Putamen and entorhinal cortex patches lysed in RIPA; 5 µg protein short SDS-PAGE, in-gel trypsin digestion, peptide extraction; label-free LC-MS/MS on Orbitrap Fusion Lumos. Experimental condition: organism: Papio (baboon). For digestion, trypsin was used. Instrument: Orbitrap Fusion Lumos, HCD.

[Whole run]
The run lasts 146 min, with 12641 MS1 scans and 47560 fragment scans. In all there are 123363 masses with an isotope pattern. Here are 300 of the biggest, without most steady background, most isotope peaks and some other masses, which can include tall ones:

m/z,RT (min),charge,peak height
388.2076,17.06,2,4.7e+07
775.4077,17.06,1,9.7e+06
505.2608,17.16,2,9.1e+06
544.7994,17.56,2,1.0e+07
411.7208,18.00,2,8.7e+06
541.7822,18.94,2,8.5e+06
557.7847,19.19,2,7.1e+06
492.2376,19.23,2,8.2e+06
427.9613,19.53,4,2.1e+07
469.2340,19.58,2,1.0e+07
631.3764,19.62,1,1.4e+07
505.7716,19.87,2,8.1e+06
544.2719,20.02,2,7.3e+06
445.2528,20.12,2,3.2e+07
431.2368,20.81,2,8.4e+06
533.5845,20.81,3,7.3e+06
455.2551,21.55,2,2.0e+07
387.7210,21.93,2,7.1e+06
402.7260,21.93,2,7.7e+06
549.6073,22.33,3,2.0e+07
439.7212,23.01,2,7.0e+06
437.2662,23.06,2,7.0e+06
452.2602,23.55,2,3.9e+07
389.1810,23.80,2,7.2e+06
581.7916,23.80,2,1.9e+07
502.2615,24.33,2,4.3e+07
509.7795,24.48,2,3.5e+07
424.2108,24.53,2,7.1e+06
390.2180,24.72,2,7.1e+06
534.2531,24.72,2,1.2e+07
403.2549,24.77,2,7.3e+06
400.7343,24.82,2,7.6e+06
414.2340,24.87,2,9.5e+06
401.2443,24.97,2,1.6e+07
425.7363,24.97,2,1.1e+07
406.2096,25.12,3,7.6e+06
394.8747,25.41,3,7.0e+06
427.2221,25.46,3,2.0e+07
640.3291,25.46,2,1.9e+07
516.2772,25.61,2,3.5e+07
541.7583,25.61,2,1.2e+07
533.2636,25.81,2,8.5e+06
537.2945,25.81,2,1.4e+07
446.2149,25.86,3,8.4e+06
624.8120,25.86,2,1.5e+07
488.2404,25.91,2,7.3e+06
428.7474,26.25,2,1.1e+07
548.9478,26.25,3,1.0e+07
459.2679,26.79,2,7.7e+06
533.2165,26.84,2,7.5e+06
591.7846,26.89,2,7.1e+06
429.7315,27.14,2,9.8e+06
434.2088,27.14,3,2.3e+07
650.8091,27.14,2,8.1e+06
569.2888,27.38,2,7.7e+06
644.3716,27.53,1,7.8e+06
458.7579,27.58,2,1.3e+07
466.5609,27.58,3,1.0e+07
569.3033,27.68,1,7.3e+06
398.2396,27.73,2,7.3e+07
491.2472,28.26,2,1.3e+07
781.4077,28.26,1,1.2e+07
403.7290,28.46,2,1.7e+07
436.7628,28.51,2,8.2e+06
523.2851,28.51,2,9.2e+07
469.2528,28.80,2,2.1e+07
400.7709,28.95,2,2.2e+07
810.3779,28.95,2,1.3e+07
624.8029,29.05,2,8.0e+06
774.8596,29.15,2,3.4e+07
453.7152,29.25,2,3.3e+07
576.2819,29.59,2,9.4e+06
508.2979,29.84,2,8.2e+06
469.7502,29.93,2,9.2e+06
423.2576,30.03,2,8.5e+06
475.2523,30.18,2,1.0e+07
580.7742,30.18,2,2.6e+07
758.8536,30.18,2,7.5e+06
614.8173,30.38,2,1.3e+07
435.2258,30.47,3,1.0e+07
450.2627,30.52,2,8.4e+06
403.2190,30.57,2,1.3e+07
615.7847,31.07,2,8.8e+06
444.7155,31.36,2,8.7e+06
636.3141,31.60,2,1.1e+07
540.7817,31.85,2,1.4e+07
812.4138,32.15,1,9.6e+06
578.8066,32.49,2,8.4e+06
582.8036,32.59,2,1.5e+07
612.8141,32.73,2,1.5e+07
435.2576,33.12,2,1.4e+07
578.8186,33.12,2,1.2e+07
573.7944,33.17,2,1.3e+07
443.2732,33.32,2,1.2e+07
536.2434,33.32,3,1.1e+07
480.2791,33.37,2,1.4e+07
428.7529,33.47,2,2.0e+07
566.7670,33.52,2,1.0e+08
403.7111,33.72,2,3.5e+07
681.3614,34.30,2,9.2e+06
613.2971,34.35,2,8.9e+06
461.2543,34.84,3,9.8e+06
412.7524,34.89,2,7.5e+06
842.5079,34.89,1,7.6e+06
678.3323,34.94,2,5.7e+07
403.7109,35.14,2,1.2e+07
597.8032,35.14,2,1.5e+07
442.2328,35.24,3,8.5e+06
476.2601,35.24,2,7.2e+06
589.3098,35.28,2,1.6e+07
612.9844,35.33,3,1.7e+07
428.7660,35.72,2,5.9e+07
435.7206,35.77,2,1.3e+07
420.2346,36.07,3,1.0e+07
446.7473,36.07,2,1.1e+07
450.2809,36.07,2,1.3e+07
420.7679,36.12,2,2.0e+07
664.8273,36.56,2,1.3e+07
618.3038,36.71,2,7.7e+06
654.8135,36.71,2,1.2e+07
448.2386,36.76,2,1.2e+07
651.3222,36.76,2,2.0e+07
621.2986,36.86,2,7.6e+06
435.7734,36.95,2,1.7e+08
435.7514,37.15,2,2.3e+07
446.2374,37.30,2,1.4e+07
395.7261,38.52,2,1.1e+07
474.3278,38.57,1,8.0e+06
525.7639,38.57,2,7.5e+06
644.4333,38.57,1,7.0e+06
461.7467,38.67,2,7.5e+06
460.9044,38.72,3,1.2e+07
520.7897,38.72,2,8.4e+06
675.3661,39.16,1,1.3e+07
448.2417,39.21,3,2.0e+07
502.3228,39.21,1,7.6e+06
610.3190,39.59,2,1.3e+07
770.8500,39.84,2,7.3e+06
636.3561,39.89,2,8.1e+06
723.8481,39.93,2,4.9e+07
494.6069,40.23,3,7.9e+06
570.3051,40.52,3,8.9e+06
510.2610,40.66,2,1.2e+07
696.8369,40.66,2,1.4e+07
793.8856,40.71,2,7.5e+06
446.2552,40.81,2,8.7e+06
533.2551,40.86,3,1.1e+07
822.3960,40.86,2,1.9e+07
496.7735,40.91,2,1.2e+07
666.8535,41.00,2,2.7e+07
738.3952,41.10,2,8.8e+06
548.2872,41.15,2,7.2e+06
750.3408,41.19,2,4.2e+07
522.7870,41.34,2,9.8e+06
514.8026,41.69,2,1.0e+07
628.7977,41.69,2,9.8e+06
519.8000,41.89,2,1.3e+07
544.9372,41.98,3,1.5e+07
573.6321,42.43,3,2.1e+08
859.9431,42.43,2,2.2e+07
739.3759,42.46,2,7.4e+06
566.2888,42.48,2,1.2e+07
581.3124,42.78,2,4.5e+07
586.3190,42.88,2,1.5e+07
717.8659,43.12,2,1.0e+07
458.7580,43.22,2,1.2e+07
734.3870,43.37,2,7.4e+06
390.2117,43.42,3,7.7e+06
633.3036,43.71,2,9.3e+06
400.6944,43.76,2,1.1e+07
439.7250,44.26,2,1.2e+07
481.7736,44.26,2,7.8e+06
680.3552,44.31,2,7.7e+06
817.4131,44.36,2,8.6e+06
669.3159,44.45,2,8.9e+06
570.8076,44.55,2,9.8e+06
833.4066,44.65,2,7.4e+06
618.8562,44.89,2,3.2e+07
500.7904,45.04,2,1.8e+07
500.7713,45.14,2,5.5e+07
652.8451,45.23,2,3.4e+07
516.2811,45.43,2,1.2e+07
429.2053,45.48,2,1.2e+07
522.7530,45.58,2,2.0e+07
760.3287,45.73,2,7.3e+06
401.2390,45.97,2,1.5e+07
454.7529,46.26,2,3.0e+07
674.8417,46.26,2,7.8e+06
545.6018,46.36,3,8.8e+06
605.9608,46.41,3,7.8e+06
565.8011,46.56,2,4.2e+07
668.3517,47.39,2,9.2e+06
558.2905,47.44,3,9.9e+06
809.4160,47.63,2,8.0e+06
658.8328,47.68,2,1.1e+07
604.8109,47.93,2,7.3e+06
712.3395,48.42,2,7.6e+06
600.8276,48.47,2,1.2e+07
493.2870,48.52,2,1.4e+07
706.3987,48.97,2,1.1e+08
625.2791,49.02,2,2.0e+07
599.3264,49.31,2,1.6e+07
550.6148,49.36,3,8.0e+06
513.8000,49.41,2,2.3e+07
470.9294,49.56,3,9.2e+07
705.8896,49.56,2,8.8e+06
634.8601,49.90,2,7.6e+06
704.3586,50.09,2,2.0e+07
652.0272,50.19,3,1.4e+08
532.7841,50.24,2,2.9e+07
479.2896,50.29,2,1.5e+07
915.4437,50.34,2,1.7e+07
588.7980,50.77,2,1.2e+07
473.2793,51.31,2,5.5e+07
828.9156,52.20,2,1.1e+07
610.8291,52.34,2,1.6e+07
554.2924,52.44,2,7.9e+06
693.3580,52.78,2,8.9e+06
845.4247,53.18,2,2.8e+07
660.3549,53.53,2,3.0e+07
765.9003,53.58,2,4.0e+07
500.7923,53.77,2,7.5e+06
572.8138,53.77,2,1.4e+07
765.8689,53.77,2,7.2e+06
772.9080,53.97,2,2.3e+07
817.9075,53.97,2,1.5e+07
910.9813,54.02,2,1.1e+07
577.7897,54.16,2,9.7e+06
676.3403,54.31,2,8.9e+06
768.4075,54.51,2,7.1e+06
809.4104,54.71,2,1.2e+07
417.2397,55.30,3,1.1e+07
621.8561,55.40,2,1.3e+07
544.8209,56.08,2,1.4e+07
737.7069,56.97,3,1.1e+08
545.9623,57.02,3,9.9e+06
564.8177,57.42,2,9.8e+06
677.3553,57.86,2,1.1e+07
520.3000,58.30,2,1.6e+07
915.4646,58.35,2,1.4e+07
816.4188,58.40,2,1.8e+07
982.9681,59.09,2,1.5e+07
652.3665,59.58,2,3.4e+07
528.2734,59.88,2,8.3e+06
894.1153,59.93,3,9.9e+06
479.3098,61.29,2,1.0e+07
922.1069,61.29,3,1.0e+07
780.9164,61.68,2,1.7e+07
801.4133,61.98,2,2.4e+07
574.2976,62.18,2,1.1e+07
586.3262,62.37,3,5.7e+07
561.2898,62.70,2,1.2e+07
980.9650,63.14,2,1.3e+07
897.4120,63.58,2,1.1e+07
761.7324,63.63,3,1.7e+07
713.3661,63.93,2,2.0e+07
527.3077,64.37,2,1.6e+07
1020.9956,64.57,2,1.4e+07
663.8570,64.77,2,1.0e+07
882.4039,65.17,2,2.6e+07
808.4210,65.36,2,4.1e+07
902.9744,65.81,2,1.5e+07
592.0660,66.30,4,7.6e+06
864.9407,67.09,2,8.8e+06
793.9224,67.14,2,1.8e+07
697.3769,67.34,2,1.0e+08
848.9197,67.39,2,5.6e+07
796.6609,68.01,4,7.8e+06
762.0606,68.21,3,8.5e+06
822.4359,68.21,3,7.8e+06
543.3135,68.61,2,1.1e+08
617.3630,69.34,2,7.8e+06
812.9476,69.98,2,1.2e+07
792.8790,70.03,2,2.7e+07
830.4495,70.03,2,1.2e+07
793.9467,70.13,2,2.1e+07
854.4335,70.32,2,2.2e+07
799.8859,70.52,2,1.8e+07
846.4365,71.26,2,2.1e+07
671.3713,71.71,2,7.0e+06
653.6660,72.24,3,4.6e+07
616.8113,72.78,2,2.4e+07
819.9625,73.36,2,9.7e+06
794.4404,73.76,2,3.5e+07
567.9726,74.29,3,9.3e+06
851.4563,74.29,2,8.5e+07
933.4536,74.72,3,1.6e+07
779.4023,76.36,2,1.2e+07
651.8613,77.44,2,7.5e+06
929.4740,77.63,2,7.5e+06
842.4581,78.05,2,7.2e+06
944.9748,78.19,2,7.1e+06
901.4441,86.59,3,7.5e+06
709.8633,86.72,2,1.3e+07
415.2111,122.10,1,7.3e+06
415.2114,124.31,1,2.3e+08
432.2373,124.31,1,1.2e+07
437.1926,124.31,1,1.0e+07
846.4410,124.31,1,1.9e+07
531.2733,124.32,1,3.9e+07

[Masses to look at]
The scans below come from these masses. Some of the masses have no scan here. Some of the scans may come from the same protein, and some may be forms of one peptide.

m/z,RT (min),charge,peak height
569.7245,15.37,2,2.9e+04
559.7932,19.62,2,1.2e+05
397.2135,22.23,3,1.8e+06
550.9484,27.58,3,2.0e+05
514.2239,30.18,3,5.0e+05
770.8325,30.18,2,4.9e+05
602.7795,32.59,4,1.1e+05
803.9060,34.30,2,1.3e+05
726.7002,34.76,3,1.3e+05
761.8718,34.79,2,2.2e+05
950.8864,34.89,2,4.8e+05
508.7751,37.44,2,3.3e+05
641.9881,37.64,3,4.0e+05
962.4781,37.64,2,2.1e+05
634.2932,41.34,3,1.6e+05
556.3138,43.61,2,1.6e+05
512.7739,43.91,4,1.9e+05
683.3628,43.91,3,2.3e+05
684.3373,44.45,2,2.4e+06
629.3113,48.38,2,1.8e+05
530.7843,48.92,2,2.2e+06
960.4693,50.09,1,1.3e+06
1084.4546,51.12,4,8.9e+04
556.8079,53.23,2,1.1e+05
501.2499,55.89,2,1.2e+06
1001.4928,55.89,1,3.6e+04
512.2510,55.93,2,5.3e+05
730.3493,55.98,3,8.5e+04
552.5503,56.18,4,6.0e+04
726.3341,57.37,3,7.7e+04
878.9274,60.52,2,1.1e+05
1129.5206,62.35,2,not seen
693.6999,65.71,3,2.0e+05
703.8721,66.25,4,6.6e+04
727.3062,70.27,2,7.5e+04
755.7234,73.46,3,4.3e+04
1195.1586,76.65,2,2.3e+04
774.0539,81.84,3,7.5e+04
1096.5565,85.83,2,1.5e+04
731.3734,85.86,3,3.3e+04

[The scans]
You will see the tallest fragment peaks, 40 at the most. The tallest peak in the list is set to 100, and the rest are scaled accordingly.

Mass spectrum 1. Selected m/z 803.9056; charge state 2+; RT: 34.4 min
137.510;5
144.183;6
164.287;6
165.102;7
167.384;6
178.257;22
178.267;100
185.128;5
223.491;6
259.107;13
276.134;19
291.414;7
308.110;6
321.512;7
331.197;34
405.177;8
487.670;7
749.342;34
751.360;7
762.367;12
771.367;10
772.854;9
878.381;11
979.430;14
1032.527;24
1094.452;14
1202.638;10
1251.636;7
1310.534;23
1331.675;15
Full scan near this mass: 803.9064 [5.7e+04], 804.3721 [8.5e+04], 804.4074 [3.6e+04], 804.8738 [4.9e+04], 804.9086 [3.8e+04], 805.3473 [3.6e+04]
Interpretation: FQEAVGQTGATSVPSK [90%]
Peak labels:
ion	m/z
y3	331.197
y11	1032.527
y13	1202.638
y14	1331.675
b2	276.134
b3	405.177
b2-NH3	259.107

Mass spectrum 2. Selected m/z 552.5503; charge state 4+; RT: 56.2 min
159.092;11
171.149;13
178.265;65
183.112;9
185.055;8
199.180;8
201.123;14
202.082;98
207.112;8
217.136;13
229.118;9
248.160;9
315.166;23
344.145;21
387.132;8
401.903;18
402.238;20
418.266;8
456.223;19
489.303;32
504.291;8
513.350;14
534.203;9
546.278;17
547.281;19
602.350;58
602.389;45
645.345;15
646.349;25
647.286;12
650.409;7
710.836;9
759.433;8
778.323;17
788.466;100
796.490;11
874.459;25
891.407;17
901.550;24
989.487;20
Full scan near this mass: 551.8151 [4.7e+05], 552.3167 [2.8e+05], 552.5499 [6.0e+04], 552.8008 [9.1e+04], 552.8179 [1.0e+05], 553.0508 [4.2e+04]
Interpretation: unknown

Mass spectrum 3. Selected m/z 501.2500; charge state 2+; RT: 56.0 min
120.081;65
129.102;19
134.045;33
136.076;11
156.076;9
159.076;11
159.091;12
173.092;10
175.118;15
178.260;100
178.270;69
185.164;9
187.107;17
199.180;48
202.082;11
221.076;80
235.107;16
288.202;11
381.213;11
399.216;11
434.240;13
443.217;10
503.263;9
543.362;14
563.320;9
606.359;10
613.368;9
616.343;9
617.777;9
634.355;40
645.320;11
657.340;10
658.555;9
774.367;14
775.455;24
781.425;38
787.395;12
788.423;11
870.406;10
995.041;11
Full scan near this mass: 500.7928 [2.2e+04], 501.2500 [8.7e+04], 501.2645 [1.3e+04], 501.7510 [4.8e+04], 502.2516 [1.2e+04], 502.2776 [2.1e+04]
Interpretation: KSFASLFSD [99%]
Peak labels:
ion	m/z
y1	134.045
y2	221.076
b4	434.240
b6	634.355
b7	781.425
b5-H2O	503.263
b6-H2O	616.343
a6	606.359
immonium F	120.081

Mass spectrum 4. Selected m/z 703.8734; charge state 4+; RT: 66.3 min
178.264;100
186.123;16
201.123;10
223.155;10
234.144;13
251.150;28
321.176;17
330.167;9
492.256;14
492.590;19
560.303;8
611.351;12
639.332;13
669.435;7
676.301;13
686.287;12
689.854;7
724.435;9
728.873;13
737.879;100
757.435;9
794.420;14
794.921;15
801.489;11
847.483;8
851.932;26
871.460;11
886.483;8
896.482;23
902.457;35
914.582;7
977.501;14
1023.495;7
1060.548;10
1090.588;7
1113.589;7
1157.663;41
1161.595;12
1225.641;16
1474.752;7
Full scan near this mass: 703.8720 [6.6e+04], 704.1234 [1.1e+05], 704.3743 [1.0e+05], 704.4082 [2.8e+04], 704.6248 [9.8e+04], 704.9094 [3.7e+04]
Interpretation: GKPSVAALGDLTDLPTYEHIQTALSSK [90%]
Peak labels:
ion	m/z
y2	234.144
y3	321.176
y8	847.483
y10	1113.589
y13	1474.752
y13++	737.879
y13+++	492.256
y14++	794.420
y15++	851.932
y16++	902.457
b2	186.123
b7	611.351
b8	724.435
b10	896.482
b13	1225.641
y13-H2O++	728.873
internal LS	201.123
internal HI-CO	223.155
internal HI	251.150
internal DLT	330.167
y13+++ 13C	492.590
y14++ 13C	794.921

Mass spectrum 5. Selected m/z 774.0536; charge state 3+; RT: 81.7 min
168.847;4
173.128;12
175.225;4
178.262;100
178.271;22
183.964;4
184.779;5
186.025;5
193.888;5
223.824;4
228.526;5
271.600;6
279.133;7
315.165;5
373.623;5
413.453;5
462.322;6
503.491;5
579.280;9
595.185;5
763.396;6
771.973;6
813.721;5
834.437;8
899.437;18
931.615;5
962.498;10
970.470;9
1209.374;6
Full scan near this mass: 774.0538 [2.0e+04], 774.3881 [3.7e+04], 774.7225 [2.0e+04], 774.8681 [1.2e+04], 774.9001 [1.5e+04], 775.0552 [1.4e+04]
Interpretation: no confident match

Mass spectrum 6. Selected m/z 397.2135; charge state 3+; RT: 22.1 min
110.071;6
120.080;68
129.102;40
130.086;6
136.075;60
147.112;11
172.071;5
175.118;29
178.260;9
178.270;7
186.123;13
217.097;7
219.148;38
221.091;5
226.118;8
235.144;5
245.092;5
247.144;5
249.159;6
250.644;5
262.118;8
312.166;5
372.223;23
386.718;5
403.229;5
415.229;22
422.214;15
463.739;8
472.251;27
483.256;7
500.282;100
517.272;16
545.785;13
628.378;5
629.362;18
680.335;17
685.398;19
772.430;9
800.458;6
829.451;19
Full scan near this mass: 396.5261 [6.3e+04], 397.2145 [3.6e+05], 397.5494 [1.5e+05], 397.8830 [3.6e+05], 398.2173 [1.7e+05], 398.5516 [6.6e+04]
Interpretation: VFNGSGKPIDR [99%]
Peak labels:
ion	m/z
y1	175.118
y3	403.229
y4	500.282
y4++	250.644
y5	628.378
y6	685.398
y7	772.430
y7++	386.718
y8	829.451
y8++	415.229
y9++	472.251
y10++	545.785
b2	247.144
y4-NH3	483.256
y9-NH3++	463.739
a2	219.148
internal NG	172.071
internal GK	186.123
internal FN	262.118
immonium F	120.080

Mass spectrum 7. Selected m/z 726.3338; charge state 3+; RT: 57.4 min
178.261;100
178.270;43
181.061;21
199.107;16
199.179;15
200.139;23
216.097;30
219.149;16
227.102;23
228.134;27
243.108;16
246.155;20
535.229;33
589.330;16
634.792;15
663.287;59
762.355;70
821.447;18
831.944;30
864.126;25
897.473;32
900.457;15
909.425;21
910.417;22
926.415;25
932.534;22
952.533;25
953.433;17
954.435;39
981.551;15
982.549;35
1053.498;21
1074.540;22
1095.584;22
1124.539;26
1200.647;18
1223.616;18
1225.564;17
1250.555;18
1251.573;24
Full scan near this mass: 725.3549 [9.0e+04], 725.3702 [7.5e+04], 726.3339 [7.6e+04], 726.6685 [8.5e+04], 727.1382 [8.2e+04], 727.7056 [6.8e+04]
Interpretation: unassigned

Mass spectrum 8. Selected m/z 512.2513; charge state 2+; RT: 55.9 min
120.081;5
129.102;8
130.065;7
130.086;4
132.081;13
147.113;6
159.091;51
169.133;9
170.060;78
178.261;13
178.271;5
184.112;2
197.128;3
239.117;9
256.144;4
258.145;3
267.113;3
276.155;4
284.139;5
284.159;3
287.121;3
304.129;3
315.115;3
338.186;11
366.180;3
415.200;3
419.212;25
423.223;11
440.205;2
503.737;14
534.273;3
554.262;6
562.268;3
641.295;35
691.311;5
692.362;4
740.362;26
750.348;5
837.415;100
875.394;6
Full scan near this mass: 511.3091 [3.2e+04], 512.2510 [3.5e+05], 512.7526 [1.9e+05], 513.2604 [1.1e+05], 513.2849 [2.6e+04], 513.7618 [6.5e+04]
Interpretation: WPVSMFEK [99%]
Peak labels:
ion	m/z
y1	147.113
y2	276.155
y3	423.223
y4	554.262
y5	641.295
y6	740.362
y7	837.415
y7++	419.212
b2	284.139
y1-H2O	129.102
y1-NH3	130.086
y2-H2O	258.145
a2	256.144
p-NH3++	503.737
internal PV-CO	169.133
internal PV	197.128
internal PVS	284.159
internal PVSM	415.200
internal PVSMF	562.268
internal PVSMFE	691.311
immonium F	120.081
immonium W	159.091

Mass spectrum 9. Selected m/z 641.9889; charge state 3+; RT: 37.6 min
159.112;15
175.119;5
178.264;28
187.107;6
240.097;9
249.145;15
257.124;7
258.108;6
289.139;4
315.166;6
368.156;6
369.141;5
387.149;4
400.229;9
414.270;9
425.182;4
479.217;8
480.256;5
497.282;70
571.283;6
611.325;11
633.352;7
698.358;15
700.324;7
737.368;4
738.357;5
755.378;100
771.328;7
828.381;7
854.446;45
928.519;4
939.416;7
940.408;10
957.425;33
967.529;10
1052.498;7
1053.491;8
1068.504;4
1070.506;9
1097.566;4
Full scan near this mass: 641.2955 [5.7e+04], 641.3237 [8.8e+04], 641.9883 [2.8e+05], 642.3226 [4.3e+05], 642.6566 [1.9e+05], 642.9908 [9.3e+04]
Interpretation: SVQQQEQELVGSNPPQR [99%]
Peak labels:
ion	m/z
y1	175.119
y3	400.229
y4	497.282
y4++	249.145
y5	611.325
y6	698.358
y7	755.378
y8	854.446
y9	967.529
b2	187.107
b3	315.166
b5	571.283
b6	700.324
b7	828.381
b8	957.425
b9	1070.506
y4-NH3	480.256
y7-H2O	737.368
y7-NH3	738.357
b8-H2O	939.416
b9-H2O	1052.498
b9-NH3	1053.491
a2	159.112
internal QE-H2O	240.097
internal QQ	257.124
internal QE	258.108
internal EQE-H2O	369.141
internal EQE	387.149

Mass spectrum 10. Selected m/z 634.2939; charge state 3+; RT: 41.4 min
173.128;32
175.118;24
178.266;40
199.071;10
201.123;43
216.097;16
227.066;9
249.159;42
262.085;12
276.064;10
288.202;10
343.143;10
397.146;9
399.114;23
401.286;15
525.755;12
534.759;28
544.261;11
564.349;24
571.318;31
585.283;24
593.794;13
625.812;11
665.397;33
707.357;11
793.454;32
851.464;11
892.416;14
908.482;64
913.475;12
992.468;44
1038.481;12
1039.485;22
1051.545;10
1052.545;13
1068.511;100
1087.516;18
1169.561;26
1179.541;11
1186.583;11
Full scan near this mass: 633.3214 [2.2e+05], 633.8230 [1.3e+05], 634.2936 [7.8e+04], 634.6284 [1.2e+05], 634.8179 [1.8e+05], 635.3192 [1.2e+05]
Interpretation: EDDGANIVC[Propionamide]SVNHESLK [40%] / another sequence or form [60%]
Peak labels:
ion	m/z
y8	913.475
y9	1087.516
y9++	544.261
y10	1186.583
y10++	593.794
y12++	707.357
y10-NH3	1169.561
y10-NH3++	585.283
b2-H2O	227.066
b4-H2O	399.114

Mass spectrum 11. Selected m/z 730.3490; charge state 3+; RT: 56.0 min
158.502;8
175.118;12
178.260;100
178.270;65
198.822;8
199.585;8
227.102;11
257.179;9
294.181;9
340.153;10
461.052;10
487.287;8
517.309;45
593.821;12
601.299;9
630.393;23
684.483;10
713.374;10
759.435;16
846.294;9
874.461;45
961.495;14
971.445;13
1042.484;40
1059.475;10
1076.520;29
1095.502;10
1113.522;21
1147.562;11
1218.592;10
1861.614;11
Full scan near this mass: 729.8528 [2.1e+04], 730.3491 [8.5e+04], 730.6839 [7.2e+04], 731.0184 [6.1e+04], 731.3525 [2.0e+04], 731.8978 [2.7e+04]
Interpretation: VETLHDFEAAN[Deamidated]SDELTLQR [99%]
Peak labels:
ion	m/z
y1	175.118
y4	517.309
y5	630.393
y6	759.435
y7	874.461
y8	961.495
y9	1076.520
y10	1147.562
y11	1218.592
b8	971.445
b9	1042.484
b10	1113.522
b10-H2O	1095.502

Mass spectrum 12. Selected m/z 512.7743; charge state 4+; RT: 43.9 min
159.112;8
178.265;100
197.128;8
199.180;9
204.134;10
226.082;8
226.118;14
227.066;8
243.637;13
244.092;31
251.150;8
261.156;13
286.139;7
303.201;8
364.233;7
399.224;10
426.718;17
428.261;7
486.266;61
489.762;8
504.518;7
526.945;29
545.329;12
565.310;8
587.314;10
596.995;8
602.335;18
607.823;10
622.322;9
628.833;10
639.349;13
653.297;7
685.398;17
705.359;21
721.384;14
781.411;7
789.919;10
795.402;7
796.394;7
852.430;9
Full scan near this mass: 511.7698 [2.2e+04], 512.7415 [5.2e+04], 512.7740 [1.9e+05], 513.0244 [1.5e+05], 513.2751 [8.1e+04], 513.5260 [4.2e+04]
Interpretation: DQLIHNLLKEEQTPQNK [90%]
Peak labels:
ion	m/z
y2	261.156
y4	486.266
y4++	243.637
y5	587.314
y10++	607.823
y12++	721.384
y13++	789.919
y13+++	526.945
y15+++	602.335
b2	244.092
b2-H2O	226.082
b2-NH3	227.066
internal LIH	364.233

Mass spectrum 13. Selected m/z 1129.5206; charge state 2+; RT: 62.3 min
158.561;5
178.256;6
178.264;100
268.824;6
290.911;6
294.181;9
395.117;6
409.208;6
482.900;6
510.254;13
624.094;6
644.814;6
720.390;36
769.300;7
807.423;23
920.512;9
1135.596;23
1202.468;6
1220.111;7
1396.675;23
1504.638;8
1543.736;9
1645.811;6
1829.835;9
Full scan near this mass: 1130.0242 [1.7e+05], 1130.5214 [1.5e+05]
Interpretation: GENQGQTFTC[Carbamidomethyl]GSALSPITDFK [90%]
Peak labels:
ion	m/z
y2	294.181
y3	409.208
y4	510.254
y6	720.390
y7	807.423
y8	920.512
y11	1135.596
y13	1396.675
y14	1543.736

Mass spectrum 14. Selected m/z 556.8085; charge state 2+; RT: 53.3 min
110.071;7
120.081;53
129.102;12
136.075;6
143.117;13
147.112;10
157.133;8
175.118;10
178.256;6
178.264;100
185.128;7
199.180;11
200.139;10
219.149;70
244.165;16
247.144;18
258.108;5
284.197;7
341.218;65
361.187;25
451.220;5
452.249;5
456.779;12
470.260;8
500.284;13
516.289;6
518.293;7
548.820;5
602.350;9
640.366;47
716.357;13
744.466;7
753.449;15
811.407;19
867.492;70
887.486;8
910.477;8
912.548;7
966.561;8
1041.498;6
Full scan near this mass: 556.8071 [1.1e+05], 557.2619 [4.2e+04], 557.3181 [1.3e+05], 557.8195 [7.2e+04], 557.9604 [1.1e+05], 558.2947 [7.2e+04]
Interpretation: no reliable match
A peptide near this m/z would explain some peaks: FVNLGIEPPK, charge 2, m/z 557.32; its peaks: y1 147.112, y2 244.165, b2 247.144, y3 341.218, b3 361.187, y4 470.260, y6 640.366, y7 753.449, y8 867.492, y9 966.561

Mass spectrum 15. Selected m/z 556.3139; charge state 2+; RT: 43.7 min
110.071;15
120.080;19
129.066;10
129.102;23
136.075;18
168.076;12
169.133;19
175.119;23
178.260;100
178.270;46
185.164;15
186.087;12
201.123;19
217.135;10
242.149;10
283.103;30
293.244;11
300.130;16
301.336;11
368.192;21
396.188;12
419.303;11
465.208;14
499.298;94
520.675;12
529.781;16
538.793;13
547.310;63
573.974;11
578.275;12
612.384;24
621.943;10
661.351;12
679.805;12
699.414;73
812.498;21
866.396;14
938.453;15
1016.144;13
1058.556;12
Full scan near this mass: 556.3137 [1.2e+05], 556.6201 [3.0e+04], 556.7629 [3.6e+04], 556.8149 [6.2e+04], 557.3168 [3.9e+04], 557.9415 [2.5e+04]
Interpretation: QGNLSLPLNR [99%]
Peak labels:
ion	m/z
y1	175.119
y4	499.298
y5	612.384
y6	699.414
y7	812.498
b2	186.087
b3	300.130
b2-H2O	168.076
b3-NH3	283.103
b4-NH3	396.188
p-H2O++	547.310
internal LS	201.123

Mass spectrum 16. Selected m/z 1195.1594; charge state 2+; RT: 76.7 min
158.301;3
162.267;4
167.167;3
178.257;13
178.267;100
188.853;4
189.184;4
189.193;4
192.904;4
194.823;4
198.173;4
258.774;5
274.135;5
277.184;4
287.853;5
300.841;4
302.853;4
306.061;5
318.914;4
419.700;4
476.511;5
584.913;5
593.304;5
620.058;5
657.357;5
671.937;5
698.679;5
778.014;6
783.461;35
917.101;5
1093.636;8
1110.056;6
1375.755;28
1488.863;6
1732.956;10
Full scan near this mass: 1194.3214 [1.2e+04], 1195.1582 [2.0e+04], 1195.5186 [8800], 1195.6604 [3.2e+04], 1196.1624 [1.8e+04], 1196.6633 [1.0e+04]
Interpretation: AVASLNTPFIPANPNVPPLESIK [60%] / another sequence or form [40%]
Peak labels:
ion	m/z
y7	783.461
y10	1093.636
y13	1375.755
y14	1488.863
y16	1732.956
b7	657.357
internal PANPNV	593.304

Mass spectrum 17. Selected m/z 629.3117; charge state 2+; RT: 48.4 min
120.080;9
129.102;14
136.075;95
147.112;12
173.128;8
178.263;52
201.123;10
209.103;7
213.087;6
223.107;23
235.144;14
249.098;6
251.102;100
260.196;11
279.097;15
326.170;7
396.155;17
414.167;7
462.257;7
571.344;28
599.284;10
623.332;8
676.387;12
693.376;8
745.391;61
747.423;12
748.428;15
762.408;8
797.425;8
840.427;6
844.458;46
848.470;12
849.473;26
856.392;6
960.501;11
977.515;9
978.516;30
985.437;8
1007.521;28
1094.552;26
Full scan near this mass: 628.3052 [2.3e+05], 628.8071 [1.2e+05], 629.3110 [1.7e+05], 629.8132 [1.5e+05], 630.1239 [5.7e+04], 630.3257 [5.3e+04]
Interpretation: YSYVC[Propionamide]PDLVK [90%]
Peak labels:
ion	m/z
y1	147.112
y5	571.344
y6	745.391
y7	844.458
y8	1007.521
y9	1094.552
b2	251.102
b3	414.167
y1-H2O	129.102
b3-H2O	396.155
a2	223.107
internal PD	213.087
internal PDL	326.170
immonium Y	136.075

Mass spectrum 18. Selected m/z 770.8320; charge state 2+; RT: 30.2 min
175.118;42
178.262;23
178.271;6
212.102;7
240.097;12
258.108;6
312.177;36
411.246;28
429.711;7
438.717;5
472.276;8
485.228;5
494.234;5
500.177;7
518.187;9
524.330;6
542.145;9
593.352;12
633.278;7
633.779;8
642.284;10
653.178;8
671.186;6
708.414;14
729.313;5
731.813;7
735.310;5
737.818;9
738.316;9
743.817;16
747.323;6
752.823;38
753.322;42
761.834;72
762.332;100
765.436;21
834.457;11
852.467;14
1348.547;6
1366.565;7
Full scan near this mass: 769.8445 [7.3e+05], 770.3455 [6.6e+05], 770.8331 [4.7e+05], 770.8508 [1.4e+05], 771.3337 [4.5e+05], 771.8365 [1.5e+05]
Interpretation: QEYDESGPSIVHR with an aluminium ion in place of three protons (+23.958 Da) (unlocalised) [90%]
Peak labels:
ion	m/z
y1	175.118
y2	312.177
y3	411.246
y4	524.330
y6	708.414
y7	765.436
y8	852.467
y11++	642.284
b2	258.108
y5-H2O	593.352
y8-H2O	834.457
y9-H2O++	494.234
y11-H2O++	633.278
b2-H2O	240.097
b4-H2O	518.187
b5-H2O	671.186
b12-H2O	1348.547
p-H2O++	761.834
y11-H2O++ 13C	633.779
p-H2O++ 13C	762.332

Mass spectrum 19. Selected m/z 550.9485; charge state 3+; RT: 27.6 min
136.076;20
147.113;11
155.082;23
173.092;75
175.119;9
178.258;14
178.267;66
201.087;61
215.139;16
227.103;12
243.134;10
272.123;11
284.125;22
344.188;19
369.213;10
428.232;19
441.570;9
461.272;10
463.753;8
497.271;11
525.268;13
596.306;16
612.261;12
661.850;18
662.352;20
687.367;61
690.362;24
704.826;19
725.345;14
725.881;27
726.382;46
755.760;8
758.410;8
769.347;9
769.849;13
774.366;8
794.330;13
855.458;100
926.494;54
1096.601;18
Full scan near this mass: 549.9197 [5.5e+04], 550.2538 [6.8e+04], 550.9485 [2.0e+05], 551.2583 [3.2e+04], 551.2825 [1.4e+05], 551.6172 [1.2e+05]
Interpretation: AEAGPEGIAPAPEGEKK [99%]
Peak labels:
ion	m/z
y1	147.113
y4	461.272
y6	687.367
y6++	344.188
y7	758.410
y8	855.458
y8++	428.232
y9	926.494
y9++	463.753
y11	1096.601
y13++	661.850
y14++	690.362
y15++	725.881
b2	201.087
b3	272.123
b7	612.261
b8	725.345
a2	173.092
internal GP	155.082
internal PE	227.103
internal GPE	284.125
y13++ 13C	662.352
y15++ 13C	726.382

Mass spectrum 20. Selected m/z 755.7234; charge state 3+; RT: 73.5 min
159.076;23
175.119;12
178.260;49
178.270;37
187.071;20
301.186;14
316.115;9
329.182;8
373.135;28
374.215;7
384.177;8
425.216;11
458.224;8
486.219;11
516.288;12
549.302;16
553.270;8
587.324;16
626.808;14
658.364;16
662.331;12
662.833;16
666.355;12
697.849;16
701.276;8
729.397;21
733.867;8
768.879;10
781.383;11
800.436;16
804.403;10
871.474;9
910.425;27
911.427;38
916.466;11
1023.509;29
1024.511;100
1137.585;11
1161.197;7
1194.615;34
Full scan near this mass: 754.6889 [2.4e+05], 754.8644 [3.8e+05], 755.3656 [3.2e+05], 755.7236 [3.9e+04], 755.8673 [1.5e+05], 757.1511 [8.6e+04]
Interpretation: GLGPLAEATAAGDGAAAAAAAAAAGAAR [90%]
Peak labels:
ion	m/z
y1	175.119
y4	374.215
y6	516.288
y7	587.324
y8	658.364
y9	729.397
y10	800.436
y11	871.474
Probably mixed in: DAEGILEDLQSYR, charge 2, m/z 754.86; its peaks: b2 187.071, b3 316.115, b4 373.135, y3 425.216, b5 486.219, y4 553.270, y5 666.355, y6 781.383, y7 910.425, y8 1023.509

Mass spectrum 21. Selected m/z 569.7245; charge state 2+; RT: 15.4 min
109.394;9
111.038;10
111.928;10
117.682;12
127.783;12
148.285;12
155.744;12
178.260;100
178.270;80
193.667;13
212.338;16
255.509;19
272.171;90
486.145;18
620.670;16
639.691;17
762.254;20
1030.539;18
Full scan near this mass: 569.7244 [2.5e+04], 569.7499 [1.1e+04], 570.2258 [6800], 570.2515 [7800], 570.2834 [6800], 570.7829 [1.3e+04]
Interpretation: no reliable match

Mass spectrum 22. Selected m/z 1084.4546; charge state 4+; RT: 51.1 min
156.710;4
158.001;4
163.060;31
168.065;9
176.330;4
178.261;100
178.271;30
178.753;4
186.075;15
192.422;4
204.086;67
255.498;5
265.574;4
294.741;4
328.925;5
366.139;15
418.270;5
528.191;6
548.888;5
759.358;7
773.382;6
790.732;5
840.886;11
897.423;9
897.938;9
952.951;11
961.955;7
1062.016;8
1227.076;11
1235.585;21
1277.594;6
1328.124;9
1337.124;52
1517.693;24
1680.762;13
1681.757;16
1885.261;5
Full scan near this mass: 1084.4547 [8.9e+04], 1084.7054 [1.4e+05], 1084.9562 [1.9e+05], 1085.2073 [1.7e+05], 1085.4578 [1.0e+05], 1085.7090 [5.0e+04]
Interpretation: AN[Glycan:HexNAc2Hex9]YSLQIYPDESHYFHSASLK [90%]
Peak labels:
ion	m/z
y4	418.270
y13	1517.693
y13++	759.358
y14	1680.762
y14++	840.886
y15++	897.423
b14	1681.757
y16-NH3++	952.951
b7-NH3	773.382
oxonium HexNAc-2H2O	168.065
oxonium HexNAc-H2O	186.075
oxonium HexNAc	204.086
oxonium HexHexNAc	366.139
oxonium Hex2HexNAc	528.191
Y0++	1235.585
Y1++	1337.124

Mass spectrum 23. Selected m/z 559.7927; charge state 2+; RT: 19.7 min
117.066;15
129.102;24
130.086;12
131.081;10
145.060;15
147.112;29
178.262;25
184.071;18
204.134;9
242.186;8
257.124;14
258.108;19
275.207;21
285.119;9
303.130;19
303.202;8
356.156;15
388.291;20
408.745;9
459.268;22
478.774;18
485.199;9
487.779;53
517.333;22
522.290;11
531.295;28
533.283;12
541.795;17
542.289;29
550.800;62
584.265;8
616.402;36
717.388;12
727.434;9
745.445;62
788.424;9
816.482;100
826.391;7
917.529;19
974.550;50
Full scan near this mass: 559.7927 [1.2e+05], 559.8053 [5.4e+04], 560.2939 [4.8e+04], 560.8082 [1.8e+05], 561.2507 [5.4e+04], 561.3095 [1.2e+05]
Interpretation: SATAAAAAATGQK [90%]
Peak labels:
ion	m/z
y1	147.112
y8	717.388
y9	788.424
y1-H2O	129.102
y1-NH3	130.086
b11-H2O	826.391
a2	131.081
Probably mixed in: GSGTAEVELKK, charge 2, m/z 559.81; its peaks: b2 145.060, y2 275.207, b4 303.130, y3 388.291, y4 517.333, y5 616.402, y6 745.445, y7 816.482, y8 917.529, y9 974.550

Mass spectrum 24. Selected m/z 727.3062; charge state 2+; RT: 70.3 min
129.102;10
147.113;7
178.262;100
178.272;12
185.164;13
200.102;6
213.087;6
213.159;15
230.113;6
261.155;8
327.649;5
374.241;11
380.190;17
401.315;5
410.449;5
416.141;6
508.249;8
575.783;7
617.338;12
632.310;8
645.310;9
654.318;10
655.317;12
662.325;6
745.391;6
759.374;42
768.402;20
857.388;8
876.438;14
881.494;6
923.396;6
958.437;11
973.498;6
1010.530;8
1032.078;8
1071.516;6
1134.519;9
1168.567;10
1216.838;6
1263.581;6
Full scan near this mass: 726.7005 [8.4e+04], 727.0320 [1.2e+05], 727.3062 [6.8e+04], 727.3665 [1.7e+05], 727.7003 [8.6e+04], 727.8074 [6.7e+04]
Interpretation: unidentified

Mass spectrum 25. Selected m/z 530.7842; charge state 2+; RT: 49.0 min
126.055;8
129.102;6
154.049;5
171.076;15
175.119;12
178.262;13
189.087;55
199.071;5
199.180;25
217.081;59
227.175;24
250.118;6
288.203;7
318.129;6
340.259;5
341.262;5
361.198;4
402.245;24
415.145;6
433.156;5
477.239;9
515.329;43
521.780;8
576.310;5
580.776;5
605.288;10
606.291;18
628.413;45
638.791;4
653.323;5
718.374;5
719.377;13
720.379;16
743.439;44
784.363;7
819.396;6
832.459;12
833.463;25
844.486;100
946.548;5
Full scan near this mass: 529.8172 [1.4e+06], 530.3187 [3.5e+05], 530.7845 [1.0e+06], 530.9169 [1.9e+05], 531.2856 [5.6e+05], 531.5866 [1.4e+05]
Interpretation: SETDLLNIR [75%] / another sequence or form [25%]
Peak labels:
ion	m/z
y1	175.119
y2	288.203
y3	402.245
y4	515.329
y5	628.413
y6	743.439
y7	844.486
b2	217.081
b3	318.129
b4	433.156
b2-H2O	199.071
b4-H2O	415.145
a2	189.087
p-H2O++	521.780
internal LL-CO	199.180
internal LL	227.175

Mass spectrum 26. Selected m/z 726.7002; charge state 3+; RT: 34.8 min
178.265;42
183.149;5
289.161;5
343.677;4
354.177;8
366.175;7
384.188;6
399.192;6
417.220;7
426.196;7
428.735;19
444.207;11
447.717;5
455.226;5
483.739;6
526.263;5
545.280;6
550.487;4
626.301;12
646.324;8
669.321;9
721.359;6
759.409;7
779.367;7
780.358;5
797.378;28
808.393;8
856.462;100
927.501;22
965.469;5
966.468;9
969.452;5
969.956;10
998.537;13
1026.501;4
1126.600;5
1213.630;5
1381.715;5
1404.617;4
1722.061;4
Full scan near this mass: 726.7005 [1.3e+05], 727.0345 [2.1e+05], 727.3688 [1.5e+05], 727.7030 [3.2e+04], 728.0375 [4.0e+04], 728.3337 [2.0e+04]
Interpretation: SPTSAPQQPASQAAPLTQGQGR [98%]
Peak labels:
ion	m/z
y4	417.220
y5	545.280
y6	646.324
y7	759.409
y8	856.462
y8++	428.735
y9	927.501
y10	998.537
y11	1126.600
y12	1213.630
y14	1381.715
b5	444.207
b7	669.321
b8	797.378
b10	965.469
b5-H2O	426.196
b8-H2O	779.367
b8-NH3	780.358
internal PQQ	354.177
internal SAPQ	384.188
internal PASQA	455.226
internal PASQAA	526.263

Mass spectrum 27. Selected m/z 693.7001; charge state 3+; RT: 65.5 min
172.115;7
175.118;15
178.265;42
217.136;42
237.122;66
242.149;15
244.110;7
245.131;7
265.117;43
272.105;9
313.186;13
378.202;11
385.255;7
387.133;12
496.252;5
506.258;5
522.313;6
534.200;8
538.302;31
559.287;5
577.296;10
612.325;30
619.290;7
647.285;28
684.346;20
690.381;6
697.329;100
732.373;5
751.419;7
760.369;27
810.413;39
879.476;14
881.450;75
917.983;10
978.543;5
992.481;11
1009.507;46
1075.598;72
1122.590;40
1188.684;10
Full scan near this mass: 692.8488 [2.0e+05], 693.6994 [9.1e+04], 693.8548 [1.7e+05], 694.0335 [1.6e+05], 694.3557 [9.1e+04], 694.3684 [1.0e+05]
Interpretation: unknown

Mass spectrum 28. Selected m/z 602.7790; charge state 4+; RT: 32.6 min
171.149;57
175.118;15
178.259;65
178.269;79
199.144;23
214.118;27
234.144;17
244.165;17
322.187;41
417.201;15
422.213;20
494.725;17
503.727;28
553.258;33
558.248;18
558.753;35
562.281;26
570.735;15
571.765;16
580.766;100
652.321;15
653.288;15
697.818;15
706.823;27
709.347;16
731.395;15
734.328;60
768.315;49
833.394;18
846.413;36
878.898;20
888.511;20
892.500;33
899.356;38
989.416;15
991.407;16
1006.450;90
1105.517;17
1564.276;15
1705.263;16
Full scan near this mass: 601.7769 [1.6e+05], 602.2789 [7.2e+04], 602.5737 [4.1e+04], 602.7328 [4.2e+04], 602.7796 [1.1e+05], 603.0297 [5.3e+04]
Interpretation: HQGVMVGMGQK[Carbamidomethyl]DSYVGDEAQSK [25%] / HQGVMVGM[Carbamidomethyl]GQKDSYVGDEAQSK [10%] / another sequence or form [65%]
The fragments leave the site open.
Peak labels for the leading candidate:
ion	m/z
y2	234.144
y5	562.281
y7	734.328
y8	833.394
y8++	417.201
y16++	878.898
b4	422.213
b5	553.258
b6	652.321
b7	709.347
b13++	706.823
b13-H2O++	697.818

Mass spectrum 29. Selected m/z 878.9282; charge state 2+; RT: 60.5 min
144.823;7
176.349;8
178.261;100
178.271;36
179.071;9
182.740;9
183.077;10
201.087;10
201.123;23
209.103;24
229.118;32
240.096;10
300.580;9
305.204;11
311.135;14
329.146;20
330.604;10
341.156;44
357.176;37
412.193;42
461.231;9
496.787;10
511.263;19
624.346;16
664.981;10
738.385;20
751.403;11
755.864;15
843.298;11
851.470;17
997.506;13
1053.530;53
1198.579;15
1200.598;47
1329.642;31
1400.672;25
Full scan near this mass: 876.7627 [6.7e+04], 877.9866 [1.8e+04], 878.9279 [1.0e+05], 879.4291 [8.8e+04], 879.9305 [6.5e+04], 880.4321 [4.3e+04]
Interpretation: VEQAEFSDLNLVAHAN [99%]
Peak labels:
ion	m/z
y3	341.156
y4	412.193
y5	511.263
y6	624.346
y7	738.385
y8	851.470
y10	1053.530
y11	1200.598
y12	1329.642
y13	1400.672
b2	229.118
b3	357.176
y14-H2O++	755.864
a2	201.123
internal AE-H2O	183.077
internal AE	201.087
internal AH	209.103
internal EQA-H2O	311.135
internal EQA	329.146

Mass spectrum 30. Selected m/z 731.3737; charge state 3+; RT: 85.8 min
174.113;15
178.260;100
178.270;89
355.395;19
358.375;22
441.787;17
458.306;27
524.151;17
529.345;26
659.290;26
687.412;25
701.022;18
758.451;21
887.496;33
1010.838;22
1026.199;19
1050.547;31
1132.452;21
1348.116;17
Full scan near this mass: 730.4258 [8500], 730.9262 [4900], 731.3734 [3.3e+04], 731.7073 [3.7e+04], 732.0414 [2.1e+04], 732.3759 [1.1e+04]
Interpretation: LEDSDVQLLEYEASAAGLIR [90%]
Peak labels:
ion	m/z
y4	458.306
y5	529.345
y7	687.412
y8	758.451
y9	887.496
y10	1050.547
b6	659.290

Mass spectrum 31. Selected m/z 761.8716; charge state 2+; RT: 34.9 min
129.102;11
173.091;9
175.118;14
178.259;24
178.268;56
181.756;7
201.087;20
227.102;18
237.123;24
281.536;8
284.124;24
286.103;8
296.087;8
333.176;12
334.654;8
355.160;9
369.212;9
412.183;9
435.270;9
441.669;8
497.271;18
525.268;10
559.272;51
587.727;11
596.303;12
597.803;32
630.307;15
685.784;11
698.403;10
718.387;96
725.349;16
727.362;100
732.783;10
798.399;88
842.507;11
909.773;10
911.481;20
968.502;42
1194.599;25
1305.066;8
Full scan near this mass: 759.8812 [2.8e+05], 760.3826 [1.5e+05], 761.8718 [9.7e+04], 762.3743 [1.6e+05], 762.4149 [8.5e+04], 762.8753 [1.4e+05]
Compared with scan 19, this peptide measures about 128.10 Da lighter. Recurring here: scan 19's b2 and b8. Moved by the same mass: scan 19's y4 to 333.176 (y3 here), y6 to 559.272 (y5 here), y7 to 630.307 (y6 here), y8 to 727.362 (y7 here), y9 to 798.399 (y8 here).
Interpretation: AEAGPEGIAPAPEGEK [99%]
Peak labels:
ion	m/z
y3	333.176
y5	559.272
y6	630.307
y7	727.362
y8	798.399
y9	911.481
y10	968.502
y12	1194.599
y12++	597.803
b2	201.087
b8	725.349
y1-H2O	129.102
a2	173.091
internal PE	227.102
internal GPE	284.124
internal EAGP	355.160

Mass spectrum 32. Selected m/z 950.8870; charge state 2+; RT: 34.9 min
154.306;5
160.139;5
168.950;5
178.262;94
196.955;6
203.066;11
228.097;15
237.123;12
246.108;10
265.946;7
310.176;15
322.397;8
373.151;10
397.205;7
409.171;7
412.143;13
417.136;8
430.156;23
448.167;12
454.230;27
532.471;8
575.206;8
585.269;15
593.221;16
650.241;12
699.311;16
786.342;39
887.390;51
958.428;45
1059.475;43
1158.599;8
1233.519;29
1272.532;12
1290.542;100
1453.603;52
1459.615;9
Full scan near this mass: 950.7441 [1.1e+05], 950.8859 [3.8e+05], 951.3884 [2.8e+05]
Interpretation: SDSGTYGC[Propionamide]TATSNMGSYK [90%]
Peak labels:
ion	m/z
y2	310.176
y3	397.205
y4	454.230
y5	585.269
y6	699.311
y7	786.342
y8	887.390
y9	958.428
y10	1059.475
y11	1233.519
y12	1290.542
y13	1453.603
b2	203.066
b5	448.167
y12-H2O	1272.532
b5-H2O	430.156
b6-H2O	593.221
b7-H2O	650.241
internal SGT-H2O	228.097
internal SGT	246.108
internal SGTY	409.171

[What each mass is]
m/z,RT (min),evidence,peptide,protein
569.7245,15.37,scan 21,no label,-
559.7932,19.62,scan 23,SATAAAAAATGQK,BTBD8
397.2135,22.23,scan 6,VFNGSGKPIDR,ATP6V1B2
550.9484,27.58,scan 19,AEAGPEGIAPAPEGEKK,HYOU1
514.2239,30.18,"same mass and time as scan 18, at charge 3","QEYDESGPSIVHR plus an aluminium ion in place of three protons (+23.958 Da), site not determined",ACTB
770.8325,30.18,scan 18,"QEYDESGPSIVHR and an aluminium ion in place of three protons (+23.958 Da), position not fixed by the fragments",ACTB
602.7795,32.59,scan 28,HQGVMVGMGQK[Carbamidomethyl]DSYVGDEAQSK (only a guess),"ACTB, if the peptide is right"
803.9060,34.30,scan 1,FQEAVGQTGATSVPSK,PTPN23
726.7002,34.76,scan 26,SPTSAPQQPASQAAPLTQGQGR,SYN1
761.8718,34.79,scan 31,AEAGPEGIAPAPEGEK,HYOU1
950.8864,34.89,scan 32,SDSGTYGC[Propionamide]TATSNMGSYK,Cell adhesion molecule 3 (A0A096NQF2)
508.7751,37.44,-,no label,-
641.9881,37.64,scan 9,SVQQQEQELVGSNPPQR,DPP6
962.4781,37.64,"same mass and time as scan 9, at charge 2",SVQQQEQELVGSNPPQR,DPP6
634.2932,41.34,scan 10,EDDGANIVC[Propionamide]SVNHESLK (only a guess),"Cell adhesion molecule 3 (A0A096NQF2), if the peptide is right"
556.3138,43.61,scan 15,QGNLSLPLNR,NADK2
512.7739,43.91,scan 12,DQLIHNLLKEEQTPQNK,LDHA
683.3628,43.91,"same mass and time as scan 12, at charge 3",DQLIHNLLKEEQTPQNK,LDHA
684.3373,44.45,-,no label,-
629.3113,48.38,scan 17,YSYVC[Propionamide]PDLVK,Actin related protein 3 (A0A096NFB8)
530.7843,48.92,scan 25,SETDLLNIR (uncertain),-
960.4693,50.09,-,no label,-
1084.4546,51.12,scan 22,AN[Glycan:HexNAc2Hex9]YSLQIYPDESHYFHSASLK,DPP6
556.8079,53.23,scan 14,no label,-
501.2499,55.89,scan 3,KSFASLFSD,SYN1
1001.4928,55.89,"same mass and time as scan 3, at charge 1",KSFASLFSD,SYN1
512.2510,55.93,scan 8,WPVSMFEK,PYGB
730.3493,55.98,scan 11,VETLHDFEAAN[Deamidated]SDELTLQR,AMPH
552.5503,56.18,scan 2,no label,-
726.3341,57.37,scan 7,no label,-
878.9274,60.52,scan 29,VEQAEFSDLNLVAHAN,SYN1
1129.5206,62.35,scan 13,GENQGQTFTC[Carbamidomethyl]GSALSPITDFK,DPP6
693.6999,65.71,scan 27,no label,-
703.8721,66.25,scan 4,GKPSVAALGDLTDLPTYEHIQTALSSK,PMPCA
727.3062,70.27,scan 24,no label,-
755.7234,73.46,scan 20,GLGPLAEATAAGDGAAAAAAAAAAGAAR,STRN
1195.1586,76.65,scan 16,AVASLNTPFIPANPNVPPLESIK (uncertain),"EPHX2, if the peptide is right"
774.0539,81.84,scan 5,no label,-
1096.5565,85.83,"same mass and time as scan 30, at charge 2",LEDSDVQLLEYEASAAGLIR,Dipeptidyl peptidase 3 (A0A2I3MSQ1)
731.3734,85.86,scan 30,LEDSDVQLLEYEASAAGLIR,Dipeptidyl peptidase 3 (A0A2I3MSQ1)

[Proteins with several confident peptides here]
- Scans 3, 26 and 29: 3 peptides of Synapsin-1 (SYN1, A0A096NAC9, Papio anubis). These scans cover residues 143-158, 510-531 and 697-705 of its 705 residues.
- Scans 9, 13 and 22: 3 peptides of A-type potassium channel modulatory protein DPP6 (DPP6, A0A2I3LJ98, Papio anubis). These scans cover residues 13-29, 664-684 and 750-770 of its 803 residues.
- Scans 19 and 31: 2 peptides of Hypoxia up-regulated protein 1 (HYOU1, A0A096N338, Papio anubis). These scans cover residues 670-686 of its 1011 residues.